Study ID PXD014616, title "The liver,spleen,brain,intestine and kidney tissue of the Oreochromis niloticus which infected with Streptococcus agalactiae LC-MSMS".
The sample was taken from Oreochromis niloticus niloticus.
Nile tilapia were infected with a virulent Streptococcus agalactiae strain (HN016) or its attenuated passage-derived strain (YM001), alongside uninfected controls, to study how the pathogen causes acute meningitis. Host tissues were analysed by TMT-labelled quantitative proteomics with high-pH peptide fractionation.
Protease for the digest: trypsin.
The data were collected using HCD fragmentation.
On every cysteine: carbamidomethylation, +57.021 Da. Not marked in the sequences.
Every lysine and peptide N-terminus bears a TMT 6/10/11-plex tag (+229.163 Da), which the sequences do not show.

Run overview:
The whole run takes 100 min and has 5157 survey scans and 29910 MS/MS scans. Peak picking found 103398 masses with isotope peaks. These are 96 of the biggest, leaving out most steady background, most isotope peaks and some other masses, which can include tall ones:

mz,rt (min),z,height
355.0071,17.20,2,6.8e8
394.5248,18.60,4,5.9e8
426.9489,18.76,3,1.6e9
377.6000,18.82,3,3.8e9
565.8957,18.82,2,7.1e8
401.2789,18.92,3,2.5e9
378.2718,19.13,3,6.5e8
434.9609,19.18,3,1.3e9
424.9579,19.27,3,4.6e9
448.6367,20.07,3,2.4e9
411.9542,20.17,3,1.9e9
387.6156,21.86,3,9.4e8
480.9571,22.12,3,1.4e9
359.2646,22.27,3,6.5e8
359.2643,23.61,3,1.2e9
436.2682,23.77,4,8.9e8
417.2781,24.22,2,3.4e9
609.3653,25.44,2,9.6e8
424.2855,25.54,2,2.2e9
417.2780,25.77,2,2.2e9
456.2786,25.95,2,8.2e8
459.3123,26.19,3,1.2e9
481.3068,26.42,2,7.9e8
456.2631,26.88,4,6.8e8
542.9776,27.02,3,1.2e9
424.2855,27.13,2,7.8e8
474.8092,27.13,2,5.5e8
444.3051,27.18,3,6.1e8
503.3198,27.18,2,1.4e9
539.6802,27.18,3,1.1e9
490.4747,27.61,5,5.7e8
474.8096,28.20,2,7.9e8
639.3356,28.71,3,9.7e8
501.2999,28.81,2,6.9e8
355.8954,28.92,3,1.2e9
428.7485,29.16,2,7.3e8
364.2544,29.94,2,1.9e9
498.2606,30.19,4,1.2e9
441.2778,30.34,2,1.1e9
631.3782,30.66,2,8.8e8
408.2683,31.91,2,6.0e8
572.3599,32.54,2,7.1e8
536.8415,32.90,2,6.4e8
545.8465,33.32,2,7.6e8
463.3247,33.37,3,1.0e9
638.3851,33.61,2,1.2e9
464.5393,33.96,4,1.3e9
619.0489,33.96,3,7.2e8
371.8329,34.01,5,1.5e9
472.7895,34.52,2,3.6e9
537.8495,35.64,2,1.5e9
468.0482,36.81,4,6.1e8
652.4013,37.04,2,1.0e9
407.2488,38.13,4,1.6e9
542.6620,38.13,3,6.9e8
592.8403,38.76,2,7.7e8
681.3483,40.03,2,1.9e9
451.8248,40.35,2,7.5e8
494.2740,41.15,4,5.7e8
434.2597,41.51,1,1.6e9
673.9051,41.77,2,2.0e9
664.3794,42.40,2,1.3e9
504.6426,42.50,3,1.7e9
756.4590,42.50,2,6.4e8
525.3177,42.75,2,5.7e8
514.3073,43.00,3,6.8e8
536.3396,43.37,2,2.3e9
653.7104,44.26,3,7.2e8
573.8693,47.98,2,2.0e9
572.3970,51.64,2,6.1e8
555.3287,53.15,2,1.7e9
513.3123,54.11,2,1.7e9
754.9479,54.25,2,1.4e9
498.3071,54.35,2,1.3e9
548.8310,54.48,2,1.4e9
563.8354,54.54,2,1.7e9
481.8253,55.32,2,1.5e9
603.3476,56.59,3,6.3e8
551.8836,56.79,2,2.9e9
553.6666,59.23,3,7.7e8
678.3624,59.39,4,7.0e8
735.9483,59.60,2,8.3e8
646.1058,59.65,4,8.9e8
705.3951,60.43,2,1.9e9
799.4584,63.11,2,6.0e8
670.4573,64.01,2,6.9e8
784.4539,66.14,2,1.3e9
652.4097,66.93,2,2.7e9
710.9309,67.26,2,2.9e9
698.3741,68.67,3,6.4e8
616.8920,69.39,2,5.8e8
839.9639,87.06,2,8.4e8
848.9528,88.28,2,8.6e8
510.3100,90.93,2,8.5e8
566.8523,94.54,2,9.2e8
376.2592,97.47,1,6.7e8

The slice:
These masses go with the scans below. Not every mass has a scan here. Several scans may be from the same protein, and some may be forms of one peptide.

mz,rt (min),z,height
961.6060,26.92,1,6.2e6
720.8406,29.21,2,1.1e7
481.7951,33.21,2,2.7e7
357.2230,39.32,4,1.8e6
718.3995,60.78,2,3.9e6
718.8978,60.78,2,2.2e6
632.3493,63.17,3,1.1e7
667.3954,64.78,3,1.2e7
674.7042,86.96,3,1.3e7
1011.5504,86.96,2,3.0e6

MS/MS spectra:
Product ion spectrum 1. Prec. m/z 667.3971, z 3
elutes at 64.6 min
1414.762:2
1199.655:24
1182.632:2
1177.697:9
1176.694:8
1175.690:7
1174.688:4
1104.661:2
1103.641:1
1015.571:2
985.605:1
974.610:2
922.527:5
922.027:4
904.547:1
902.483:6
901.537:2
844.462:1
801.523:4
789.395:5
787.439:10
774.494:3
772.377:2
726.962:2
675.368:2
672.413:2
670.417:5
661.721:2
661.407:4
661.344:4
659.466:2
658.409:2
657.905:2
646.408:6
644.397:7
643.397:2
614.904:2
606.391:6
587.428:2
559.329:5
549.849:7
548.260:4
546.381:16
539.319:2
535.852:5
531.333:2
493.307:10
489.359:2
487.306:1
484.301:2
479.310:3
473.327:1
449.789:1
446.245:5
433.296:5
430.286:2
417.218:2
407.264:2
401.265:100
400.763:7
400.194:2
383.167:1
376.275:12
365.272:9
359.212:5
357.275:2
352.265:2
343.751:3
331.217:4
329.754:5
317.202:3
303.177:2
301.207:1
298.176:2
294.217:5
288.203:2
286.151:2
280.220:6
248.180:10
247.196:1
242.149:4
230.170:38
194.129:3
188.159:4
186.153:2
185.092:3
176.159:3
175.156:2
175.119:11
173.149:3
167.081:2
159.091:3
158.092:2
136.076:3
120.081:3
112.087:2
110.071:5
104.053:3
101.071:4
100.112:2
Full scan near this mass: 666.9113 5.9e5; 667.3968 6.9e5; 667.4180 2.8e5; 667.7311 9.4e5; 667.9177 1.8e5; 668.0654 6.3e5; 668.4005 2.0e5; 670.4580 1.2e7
What each peak is: 101.071 Q immonium, 104.053 M immonium, 112.087 R-NH3 immonium, 158.092 y1-NH3, 167.081 int(PS-H2O), 175.119 y1, 185.092 int(PS), 230.170 whole tag, 242.149 int(LQ), 286.151 y2-NH3, 294.217 b1^2, 298.176 int(PSI), 303.177 y2, 343.751 b2^2, 400.194 y3-NH3, 401.265 b3^2, 417.218 y3, 449.789 b4^2, 484.301 b5-H2O^2, 493.307 b5^2, 539.319 int(PSILQ), 548.260 y4, 549.849 b6^2, 587.428 b1, 606.391 b7^2, 661.344 y5, 661.721 precursor-NH3^3, 670.417 b8^2, 726.962 b9^2, 772.377 y6-NH3, 789.395 y6, 801.523 b3, 902.483 y7, 985.605 b5, 1015.571 y8, 1182.632 y10-NH3, 1199.655 y10
Suggested sequence: KVDPSILQIMNQR (very strong)
From: N-acetylglucosamine-6-sulfatase (gnsb, A0A669DMU6)

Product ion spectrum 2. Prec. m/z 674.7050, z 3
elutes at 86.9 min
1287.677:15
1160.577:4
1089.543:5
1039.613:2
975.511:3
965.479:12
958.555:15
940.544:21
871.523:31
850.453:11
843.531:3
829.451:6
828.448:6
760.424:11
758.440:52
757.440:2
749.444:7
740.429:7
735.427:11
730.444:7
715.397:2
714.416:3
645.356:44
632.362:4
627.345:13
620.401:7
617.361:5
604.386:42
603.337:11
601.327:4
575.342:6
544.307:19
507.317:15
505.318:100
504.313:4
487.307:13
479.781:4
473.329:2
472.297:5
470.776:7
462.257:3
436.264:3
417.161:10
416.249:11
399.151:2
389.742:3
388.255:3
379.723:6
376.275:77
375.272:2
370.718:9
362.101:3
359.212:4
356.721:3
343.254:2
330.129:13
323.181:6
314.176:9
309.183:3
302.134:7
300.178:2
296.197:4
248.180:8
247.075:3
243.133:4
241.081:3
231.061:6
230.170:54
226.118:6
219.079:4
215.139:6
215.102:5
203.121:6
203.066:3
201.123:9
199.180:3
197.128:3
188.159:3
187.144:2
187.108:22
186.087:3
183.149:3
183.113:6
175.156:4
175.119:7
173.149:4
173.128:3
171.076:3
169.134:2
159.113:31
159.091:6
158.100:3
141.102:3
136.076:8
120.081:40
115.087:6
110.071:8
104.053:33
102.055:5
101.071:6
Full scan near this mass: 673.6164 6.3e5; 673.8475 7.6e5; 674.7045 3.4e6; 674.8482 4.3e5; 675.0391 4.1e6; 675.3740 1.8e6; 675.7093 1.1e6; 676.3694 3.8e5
What each peak is: 101.071 Q immonium, 102.055 E immonium, 104.053 M immonium, 159.091 W immonium, 159.113 int(SV-CO), 173.128 int(LS-CO), 183.113 int(LS-H2O), 187.108 int(SV), 187.144 int(TL-CO), 197.128 int(TL-H2O), 201.123 int(LS), 203.066 int(DD-CO), 215.102 int(VD), 215.139 int(TL), 219.079 int(DM-CO), 230.170 whole tag, 231.061 int(DD), 247.075 int(DM), 302.134 int(SVD), 330.129 int(VDD), 359.212 y4-H2O^2, 362.101 int(DDM), 376.275 y1, 388.255 a1, 416.249 b1, 417.161 int(SVDD), 487.307 y2-H2O, 505.318 y2, 544.307 b2, 604.386 y3, 617.361 a3, 627.345 b3-H2O, 645.356 b3, 730.444 a4, 735.427 y4, 740.429 b4-H2O, 758.440 b4, 843.531 a5, 850.453 y5, 871.523 b5, 940.544 b6-H2O, 958.555 b6, 965.479 y6, 1039.613 b7-H2O, 1287.677 b9
Suggested sequence: WQTLLSVDDMVEK (very strong)
From: N-acetylglucosamine-6-sulfatase (gnsb, A0A669DMU6)

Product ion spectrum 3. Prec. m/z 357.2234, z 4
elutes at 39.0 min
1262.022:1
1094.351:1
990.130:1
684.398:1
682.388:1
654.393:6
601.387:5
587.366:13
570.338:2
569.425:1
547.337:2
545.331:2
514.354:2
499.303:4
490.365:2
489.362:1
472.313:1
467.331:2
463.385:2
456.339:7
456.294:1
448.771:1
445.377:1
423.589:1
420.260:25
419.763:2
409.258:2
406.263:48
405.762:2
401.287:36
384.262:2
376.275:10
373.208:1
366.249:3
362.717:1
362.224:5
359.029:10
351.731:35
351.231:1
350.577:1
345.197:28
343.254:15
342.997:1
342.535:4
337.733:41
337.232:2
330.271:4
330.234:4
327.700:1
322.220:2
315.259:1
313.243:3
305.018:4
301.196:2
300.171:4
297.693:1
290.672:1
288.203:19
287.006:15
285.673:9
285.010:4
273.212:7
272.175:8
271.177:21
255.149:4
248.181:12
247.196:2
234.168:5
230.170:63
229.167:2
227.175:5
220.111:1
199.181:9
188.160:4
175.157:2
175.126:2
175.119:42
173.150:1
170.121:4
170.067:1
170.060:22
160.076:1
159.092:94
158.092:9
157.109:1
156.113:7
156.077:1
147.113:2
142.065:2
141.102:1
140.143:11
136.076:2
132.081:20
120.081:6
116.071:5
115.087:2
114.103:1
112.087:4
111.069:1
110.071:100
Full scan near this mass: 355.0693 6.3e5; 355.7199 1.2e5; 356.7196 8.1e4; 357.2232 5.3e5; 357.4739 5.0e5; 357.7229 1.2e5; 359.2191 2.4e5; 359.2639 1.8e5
What each peak is: 110.071 H immonium, 112.087 R-NH3 immonium, 157.109 y1-H2O, 158.092 y1-NH3, 159.092 W immonium, 175.119 y1, 199.181 int(LL-CO), 227.175 int(LL), 230.170 whole tag, 271.177 y2-NH3, 272.175 int(WL-CO), 285.673 y4-NH3^2, 288.203 y2, 300.171 int(WL), 342.535 b4^3, 345.197 b1, 351.731 b2^2, 362.717 y5^2, 384.262 y3-NH3, 401.287 y3, 420.260 b3^2, 570.338 y4-NH3, 587.366 y4
Suggested sequence: DKHWLLR (moderate); else DKHWLIR (very weak)
From: N-acetylglucosamine-6-sulfatase (gnsb, A0A669DMU6)

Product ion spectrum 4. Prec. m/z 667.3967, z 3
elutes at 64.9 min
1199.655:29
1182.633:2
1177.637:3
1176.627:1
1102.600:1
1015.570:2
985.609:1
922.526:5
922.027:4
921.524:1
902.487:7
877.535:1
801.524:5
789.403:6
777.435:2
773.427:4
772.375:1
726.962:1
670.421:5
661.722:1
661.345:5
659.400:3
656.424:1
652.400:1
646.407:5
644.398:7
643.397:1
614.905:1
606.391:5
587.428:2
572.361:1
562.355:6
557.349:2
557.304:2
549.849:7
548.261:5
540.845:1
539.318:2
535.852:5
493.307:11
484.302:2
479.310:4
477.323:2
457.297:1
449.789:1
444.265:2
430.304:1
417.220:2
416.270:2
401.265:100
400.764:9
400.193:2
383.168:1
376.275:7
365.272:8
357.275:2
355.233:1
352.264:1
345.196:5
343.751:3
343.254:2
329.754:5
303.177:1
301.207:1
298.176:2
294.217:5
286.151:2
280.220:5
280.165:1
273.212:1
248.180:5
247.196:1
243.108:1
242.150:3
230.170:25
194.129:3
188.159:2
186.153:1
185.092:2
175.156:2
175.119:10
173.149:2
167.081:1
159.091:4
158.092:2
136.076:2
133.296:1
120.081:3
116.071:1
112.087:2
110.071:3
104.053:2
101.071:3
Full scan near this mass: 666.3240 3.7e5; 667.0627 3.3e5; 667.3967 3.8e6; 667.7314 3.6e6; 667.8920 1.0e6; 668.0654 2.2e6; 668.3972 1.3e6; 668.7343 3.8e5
Same precursor as scan 1 and at about the same time. Recurring here: that scan's y2, y3, y4, y5, y6, y7, y8 and y10.
What each peak is: 101.071 Q immonium, 104.053 M immonium, 112.087 R-NH3 immonium, 158.092 y1-NH3, 167.081 int(PS-H2O), 175.119 y1, 185.092 int(PS), 230.170 whole tag, 242.150 int(LQ), 243.108 int(NQ), 280.165 int(PSI-H2O), 286.151 y2-NH3, 294.217 b1^2, 298.176 int(PSI), 303.177 y2, 343.751 b2^2, 355.233 int(ILQ), 400.193 y3-NH3, 401.265 b3^2, 417.220 y3, 449.789 b4^2, 484.302 b5-H2O^2, 493.307 b5^2, 539.318 int(PSILQ), 540.845 b6-H2O^2, 548.261 y4, 549.849 b6^2, 587.428 b1, 606.391 b7^2, 652.400 int(PSILQI), 661.345 y5, 661.722 precursor-NH3^3, 670.421 b8^2, 726.962 b9^2, 772.375 y6-NH3, 789.403 y6, 801.524 b3, 902.487 y7, 985.609 b5, 1015.570 y8, 1102.600 y9, 1182.633 y10-NH3, 1199.655 y10
Suggested sequence: KVDPSILQIMNQR (very strong)
From: N-acetylglucosamine-6-sulfatase (gnsb, A0A669DMU6)

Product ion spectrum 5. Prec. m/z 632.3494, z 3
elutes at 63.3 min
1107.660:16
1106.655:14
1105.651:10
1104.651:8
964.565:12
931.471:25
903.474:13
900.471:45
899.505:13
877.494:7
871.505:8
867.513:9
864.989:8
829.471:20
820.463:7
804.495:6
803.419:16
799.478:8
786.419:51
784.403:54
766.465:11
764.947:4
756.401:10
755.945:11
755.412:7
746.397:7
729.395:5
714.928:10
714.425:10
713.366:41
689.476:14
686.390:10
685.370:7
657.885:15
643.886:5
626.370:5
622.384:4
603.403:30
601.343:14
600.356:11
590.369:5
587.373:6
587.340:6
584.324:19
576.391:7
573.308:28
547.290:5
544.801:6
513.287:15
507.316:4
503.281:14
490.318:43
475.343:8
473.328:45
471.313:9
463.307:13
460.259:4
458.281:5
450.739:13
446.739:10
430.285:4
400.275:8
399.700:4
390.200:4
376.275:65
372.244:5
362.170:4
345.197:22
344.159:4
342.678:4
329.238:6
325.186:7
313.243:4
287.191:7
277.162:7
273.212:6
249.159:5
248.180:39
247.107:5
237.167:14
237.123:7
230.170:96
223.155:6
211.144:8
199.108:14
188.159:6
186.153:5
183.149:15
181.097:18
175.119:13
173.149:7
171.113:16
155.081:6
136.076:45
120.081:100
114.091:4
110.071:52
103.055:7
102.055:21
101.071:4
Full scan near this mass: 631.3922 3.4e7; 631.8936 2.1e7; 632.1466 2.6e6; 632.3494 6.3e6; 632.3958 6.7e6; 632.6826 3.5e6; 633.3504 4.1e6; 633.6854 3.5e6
What each peak is: 102.055 E immonium, 120.081 F immonium, 136.076 Y immonium, 230.170 whole tag, 287.191 b1, 344.159 int(PTY-H2O), 362.170 int(PTY), 376.275 y1, 490.318 y2, 513.287 b3, 584.324 b4, 603.403 y3, 685.370 a5, 713.366 b5, 756.401 y11^2, 766.465 y4, 784.403 b6, 867.513 y5, 903.474 a7, 931.471 b7, 964.565 y6
Suggested sequence: GPEAEAFPTYLNK (very strong)
From: N-acetylglucosamine-6-sulfatase (gnsb, A0A669DMU6)

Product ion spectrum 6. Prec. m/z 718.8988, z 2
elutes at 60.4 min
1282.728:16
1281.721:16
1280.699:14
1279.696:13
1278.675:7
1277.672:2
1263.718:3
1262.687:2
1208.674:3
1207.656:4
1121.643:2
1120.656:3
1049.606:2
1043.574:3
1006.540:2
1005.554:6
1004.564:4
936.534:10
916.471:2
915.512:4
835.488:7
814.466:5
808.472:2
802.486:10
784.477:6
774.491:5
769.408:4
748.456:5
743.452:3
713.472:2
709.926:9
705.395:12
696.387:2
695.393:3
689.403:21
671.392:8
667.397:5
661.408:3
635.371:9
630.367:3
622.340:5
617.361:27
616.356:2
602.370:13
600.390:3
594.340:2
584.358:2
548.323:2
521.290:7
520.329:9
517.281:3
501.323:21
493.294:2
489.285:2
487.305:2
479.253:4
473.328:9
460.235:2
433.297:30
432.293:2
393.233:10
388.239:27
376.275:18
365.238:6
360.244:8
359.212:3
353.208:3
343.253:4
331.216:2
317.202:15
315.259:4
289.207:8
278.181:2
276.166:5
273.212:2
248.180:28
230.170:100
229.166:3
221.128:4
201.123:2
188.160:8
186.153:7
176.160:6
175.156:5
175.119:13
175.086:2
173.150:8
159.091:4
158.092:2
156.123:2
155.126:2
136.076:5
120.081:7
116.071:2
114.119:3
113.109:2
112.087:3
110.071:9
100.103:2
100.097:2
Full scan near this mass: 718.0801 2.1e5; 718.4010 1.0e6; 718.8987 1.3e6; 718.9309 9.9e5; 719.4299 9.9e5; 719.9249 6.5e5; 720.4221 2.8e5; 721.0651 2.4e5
What each peak is: 120.081 F immonium, 136.076 Y immonium, 230.170 whole tag, 365.238 a1, 376.275 y1, 393.233 b1, 433.297 y2, 493.294 a2, 520.329 y3, 521.290 b2, 594.340 a3, 622.340 b3, 667.397 y4, 769.408 b4, 814.466 y5, 915.512 y6, 916.471 b5, 1043.574 y7
Suggested sequence: YQTFFSGK via the M+1 peak (strong)
From: N-acetylglucosamine-6-sulfatase (gnsb, A0A669DMU6)

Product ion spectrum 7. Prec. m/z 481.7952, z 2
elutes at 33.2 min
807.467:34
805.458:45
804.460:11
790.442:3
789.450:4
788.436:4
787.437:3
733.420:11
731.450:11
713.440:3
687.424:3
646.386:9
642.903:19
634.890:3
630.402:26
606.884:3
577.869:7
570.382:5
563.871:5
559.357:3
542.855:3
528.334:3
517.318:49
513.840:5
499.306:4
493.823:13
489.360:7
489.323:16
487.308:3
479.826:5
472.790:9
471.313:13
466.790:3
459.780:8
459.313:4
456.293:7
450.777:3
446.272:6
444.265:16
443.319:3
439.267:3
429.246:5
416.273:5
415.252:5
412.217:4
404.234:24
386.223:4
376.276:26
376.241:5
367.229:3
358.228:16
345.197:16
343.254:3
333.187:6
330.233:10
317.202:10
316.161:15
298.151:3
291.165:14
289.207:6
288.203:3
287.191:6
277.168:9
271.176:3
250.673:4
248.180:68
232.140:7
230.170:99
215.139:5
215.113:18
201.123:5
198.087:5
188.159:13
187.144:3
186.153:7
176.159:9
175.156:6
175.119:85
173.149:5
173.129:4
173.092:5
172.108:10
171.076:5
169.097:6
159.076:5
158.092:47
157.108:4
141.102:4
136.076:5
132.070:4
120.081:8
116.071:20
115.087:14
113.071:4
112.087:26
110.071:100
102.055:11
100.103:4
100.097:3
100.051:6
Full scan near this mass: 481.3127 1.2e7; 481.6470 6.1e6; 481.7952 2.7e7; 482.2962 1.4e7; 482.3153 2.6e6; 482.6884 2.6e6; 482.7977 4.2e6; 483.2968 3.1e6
What each peak is: 112.087 R-NH3 immonium, 157.108 y1-H2O, 158.092 y1-NH3, 175.119 y1, 215.113 y2-NH3, 230.170 whole tag, 232.140 y2, 271.176 y5-H2O^2, 289.207 a1, 316.161 y3-NH3, 317.202 b1, 333.187 y3, 376.241 a2, 386.223 b2-H2O, 404.234 b2, 415.252 int(SILT), 429.246 y4-NH3, 446.272 y4, 472.790 precursor-H2O^2, 489.323 a3, 499.306 b3-H2O, 517.318 b3, 559.357 y5, 630.402 b4, 646.386 y6, 713.440 b5-H2O, 731.450 b5
Suggested sequence: SSILTGR (strong)
From: N-acetylglucosamine-6-sulfatase (gnsb, A0A669DMU6)

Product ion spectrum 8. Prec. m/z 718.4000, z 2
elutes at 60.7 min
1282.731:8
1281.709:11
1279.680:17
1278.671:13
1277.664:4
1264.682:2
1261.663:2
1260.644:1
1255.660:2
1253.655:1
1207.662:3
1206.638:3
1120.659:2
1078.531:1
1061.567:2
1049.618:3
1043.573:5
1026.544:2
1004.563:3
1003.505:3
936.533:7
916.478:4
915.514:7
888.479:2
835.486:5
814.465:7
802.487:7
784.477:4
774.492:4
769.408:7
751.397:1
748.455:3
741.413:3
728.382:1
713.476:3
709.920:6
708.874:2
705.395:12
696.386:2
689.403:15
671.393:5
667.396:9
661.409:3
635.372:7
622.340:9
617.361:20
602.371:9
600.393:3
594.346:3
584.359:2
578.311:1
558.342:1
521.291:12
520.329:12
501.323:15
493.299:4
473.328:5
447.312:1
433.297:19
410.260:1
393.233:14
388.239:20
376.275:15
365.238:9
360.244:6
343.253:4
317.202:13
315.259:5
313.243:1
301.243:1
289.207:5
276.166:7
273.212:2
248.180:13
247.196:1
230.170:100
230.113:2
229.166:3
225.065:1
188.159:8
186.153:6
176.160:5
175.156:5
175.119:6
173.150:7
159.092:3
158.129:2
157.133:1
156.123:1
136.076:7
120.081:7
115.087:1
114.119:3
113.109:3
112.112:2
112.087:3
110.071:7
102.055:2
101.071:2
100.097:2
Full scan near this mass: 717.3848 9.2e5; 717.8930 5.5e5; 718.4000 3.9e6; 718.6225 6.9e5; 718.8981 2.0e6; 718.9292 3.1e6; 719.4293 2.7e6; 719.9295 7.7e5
What each peak is: 101.071 Q immonium, 120.081 F immonium, 136.076 Y immonium, 230.170 whole tag, 365.238 a1, 376.275 y1, 393.233 b1, 433.297 y2, 493.299 a2, 520.329 y3, 521.291 b2, 594.346 a3, 622.340 b3, 667.396 y4, 741.413 a4, 751.397 b4-H2O, 769.408 b4, 814.465 y5, 888.479 a5, 915.514 y6, 916.478 b5, 1003.505 b6, 1026.544 y7-NH3, 1043.573 y7
Suggested sequence: YQTFFSGK (very strong)
From: N-acetylglucosamine-6-sulfatase (gnsb, A0A669DMU6)

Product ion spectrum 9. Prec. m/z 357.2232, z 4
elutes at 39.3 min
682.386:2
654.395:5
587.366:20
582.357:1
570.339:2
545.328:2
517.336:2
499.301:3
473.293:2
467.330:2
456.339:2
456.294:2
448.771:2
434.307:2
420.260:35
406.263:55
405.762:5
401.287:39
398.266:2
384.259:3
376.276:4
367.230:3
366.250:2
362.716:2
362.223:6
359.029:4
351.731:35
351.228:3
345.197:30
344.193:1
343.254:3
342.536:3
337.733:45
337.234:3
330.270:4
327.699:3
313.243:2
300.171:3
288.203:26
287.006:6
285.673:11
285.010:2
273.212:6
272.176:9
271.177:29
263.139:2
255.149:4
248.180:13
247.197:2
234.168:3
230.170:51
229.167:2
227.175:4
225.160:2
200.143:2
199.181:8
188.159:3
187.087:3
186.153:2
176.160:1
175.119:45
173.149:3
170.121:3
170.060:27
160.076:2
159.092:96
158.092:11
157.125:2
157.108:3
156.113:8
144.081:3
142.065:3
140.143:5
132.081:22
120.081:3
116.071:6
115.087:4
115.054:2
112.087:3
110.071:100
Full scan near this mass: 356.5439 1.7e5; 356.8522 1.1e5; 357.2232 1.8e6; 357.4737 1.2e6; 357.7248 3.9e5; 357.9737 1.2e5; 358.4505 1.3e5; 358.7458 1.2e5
What each peak is: 110.071 H immonium, 112.087 R-NH3 immonium, 157.108 y1-H2O, 158.092 y1-NH3, 159.092 W immonium, 175.119 y1, 199.181 int(LL-CO), 227.175 int(LL), 230.170 whole tag, 271.177 y2-NH3, 272.176 int(WL-CO), 285.673 y4-NH3^2, 288.203 y2, 300.171 int(WL), 342.536 b4^3, 345.197 b1, 351.731 b2^2, 362.716 y5^2, 384.259 y3-NH3, 401.287 y3, 420.260 b3^2, 570.339 y4-NH3, 587.366 y4
Suggested sequence: DKHWLLR (moderate); else DKHWLIR (very weak)
From: N-acetylglucosamine-6-sulfatase (gnsb, A0A669DMU6)

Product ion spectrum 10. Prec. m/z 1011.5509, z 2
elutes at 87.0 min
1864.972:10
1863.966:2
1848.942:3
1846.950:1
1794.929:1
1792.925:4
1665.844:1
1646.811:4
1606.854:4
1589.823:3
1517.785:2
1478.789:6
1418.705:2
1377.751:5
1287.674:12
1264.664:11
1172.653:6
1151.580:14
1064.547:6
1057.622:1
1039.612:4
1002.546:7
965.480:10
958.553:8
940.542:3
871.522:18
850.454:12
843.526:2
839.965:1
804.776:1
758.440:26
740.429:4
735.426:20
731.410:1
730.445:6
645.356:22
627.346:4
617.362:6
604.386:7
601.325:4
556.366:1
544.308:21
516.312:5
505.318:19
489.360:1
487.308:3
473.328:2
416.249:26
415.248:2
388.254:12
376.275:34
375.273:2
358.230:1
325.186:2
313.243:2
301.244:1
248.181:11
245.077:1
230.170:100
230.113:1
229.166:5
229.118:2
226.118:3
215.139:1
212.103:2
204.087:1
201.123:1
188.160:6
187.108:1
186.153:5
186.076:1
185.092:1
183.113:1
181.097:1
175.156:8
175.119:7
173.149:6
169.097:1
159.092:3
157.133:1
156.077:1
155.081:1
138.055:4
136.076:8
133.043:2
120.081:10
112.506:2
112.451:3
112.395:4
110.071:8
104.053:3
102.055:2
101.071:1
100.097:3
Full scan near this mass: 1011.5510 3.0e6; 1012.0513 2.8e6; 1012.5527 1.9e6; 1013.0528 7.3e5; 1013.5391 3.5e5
The same neutral mass as scan 2, at another charge and at about the same time. The peaks in common include scan 2's b6, b9, y1, y2, y3, y4, y5 and y6.
What each peak is: 101.071 Q immonium, 102.055 E immonium, 104.053 M immonium, 159.092 W immonium, 169.097 int(SV-H2O), 183.113 int(LS-H2O), 187.108 int(SV), 201.123 int(LS), 212.103 int(QT-H2O), 215.139 int(TL), 229.118 int(VE), 230.113 int(QT), 230.170 whole tag, 376.275 y1, 388.254 a1, 416.249 b1, 487.308 y2-H2O, 505.318 y2, 516.312 a2, 544.308 b2, 604.386 y3, 617.362 a3, 627.346 b3-H2O, 645.356 b3, 730.445 a4, 735.426 y4, 740.429 b4-H2O, 758.440 b4, 843.526 a5, 850.454 y5, 871.522 b5, 940.542 b6-H2O, 958.553 b6, 965.480 y6, 1002.546 precursor-H2O^2, 1039.612 b7-H2O, 1057.622 b7, 1064.547 y7, 1151.580 y8, 1172.653 b8, 1264.664 y9, 1287.674 b9, 1377.751 y10, 1418.705 b10, 1478.789 y11, 1517.785 b11, 1589.823 y12-NH3, 1606.854 y12
Suggested sequence: WQTLLSVDDMVEK (very strong)
From: N-acetylglucosamine-6-sulfatase (gnsb, A0A669DMU6)

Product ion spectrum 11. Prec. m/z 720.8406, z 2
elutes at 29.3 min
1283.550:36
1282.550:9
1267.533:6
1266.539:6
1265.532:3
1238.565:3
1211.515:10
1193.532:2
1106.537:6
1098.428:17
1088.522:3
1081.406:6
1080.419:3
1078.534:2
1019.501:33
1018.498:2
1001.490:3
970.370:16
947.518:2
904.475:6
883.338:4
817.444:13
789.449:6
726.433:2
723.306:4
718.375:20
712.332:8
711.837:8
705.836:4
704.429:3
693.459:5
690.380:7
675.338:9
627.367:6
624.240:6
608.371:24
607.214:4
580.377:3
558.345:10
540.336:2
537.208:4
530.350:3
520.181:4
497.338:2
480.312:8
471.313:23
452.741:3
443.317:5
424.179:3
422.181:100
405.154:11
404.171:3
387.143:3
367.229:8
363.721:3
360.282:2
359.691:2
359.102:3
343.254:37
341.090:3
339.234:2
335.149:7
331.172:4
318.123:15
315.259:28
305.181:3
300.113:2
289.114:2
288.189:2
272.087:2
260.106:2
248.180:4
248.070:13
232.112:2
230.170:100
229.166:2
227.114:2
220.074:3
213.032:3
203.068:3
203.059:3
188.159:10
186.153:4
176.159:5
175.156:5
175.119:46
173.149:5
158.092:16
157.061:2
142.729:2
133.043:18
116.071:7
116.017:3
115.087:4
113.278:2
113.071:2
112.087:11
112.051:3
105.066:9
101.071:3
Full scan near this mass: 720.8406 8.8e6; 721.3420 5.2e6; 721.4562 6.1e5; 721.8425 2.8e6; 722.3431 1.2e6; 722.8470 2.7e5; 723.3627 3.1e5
What each peak is: 101.071 Q immonium, 112.087 R-NH3 immonium, 133.043 C(cam) immonium, 158.092 y1-NH3, 175.119 y1, 203.068 int(SD), 220.074 int(SC-CO), 230.170 whole tag, 232.112 int(CV-CO), 248.070 int(SC), 260.106 int(CV), 315.259 a1, 318.123 y2-NH3, 335.149 y2, 343.254 b1, 404.171 y3-H2O, 405.154 y3-NH3, 422.181 y3, 443.317 a2, 471.313 b2, 520.181 y4-NH3, 530.350 a3, 537.208 y4, 540.336 b3-H2O, 558.345 b3, 607.214 y5-NH3, 624.240 y5, 690.380 a4, 711.837 precursor-H2O^2, 712.332 precursor-NH3^2, 718.375 b4, 723.306 y6, 789.449 a5, 817.444 b5, 883.338 y7, 904.475 b6, 970.370 y8, 1001.490 b7-H2O, 1019.501 b7, 1078.534 a8, 1080.419 y9-H2O, 1081.406 y9-NH3, 1088.522 b8-H2O, 1098.428 y9, 1106.537 b8
Suggested sequence: LQSCVSDSCR (very strong)
From: N-acetylglucosamine-6-sulfatase (gnsb, A0A669DMU6)

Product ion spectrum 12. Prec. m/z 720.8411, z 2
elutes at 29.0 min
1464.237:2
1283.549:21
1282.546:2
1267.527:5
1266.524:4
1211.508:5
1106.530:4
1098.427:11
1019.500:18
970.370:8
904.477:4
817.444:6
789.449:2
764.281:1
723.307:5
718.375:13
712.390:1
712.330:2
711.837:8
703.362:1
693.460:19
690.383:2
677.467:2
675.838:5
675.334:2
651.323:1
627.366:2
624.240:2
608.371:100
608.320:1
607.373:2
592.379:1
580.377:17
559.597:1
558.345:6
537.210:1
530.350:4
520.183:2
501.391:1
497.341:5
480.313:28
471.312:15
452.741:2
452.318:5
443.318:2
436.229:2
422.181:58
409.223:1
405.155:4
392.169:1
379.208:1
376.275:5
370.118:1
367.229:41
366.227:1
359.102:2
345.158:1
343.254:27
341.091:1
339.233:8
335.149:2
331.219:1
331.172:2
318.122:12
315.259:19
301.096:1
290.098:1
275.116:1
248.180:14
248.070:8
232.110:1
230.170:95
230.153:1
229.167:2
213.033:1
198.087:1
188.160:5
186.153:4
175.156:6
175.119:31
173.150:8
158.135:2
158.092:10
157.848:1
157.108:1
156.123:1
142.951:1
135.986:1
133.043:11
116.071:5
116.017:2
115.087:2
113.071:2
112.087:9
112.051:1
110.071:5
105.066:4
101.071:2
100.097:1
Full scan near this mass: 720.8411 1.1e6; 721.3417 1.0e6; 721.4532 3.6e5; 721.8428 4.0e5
The same precursor as scan 11 and at about the same time. Shared peaks include scan 11's y1, y2, y3, y4, y5, y6, y8 and y9.
What each peak is: 101.071 Q immonium, 112.087 R-NH3 immonium, 133.043 C(cam) immonium, 157.108 y1-H2O, 158.092 y1-NH3, 175.119 y1, 230.170 whole tag, 290.098 int(SDS), 315.259 a1, 318.122 y2-NH3, 335.149 y2, 343.254 b1, 405.155 y3-NH3, 422.181 y3, 443.318 a2, 471.312 b2, 520.183 y4-NH3, 530.350 a3, 537.210 y4, 558.345 b3, 624.240 y5, 690.383 a4, 711.837 precursor-H2O^2, 712.330 precursor-NH3^2, 718.375 b4, 723.307 y6, 789.449 a5, 817.444 b5, 904.477 b6, 970.370 y8, 1019.500 b7, 1098.427 y9, 1106.530 b8
Suggested sequence: LQSCVSDSCR (very strong)
From: N-acetylglucosamine-6-sulfatase (gnsb, A0A669DMU6)

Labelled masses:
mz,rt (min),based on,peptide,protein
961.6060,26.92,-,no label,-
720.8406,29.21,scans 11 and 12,LQSCVSDSCR,gnsb
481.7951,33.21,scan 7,SSILTGR,gnsb
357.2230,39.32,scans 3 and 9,DKHWLLR (I or L uncertain),gnsb
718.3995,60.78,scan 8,YQTFFSGK,gnsb
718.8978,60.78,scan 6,YQTFFSGK via the M+1 peak,gnsb
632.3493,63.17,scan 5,GPEAEAFPTYLNK,gnsb
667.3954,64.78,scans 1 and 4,KVDPSILQIMNQR,gnsb
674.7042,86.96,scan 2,WQTLLSVDDMVEK,gnsb
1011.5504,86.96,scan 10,WQTLLSVDDMVEK,gnsb

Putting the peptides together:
- Scans 1, 2, 3, 4, 5, 6, 7, 8, 9, 10, 11 and 12: 7 peptides of N-acetylglucosamine-6-sulfatase (gnsb, A0A669DMU6). These scans cover residues 40-46, 70-82, 85-92, 208-214, 236-248, 432-444 and 448-457 of its 480 residues.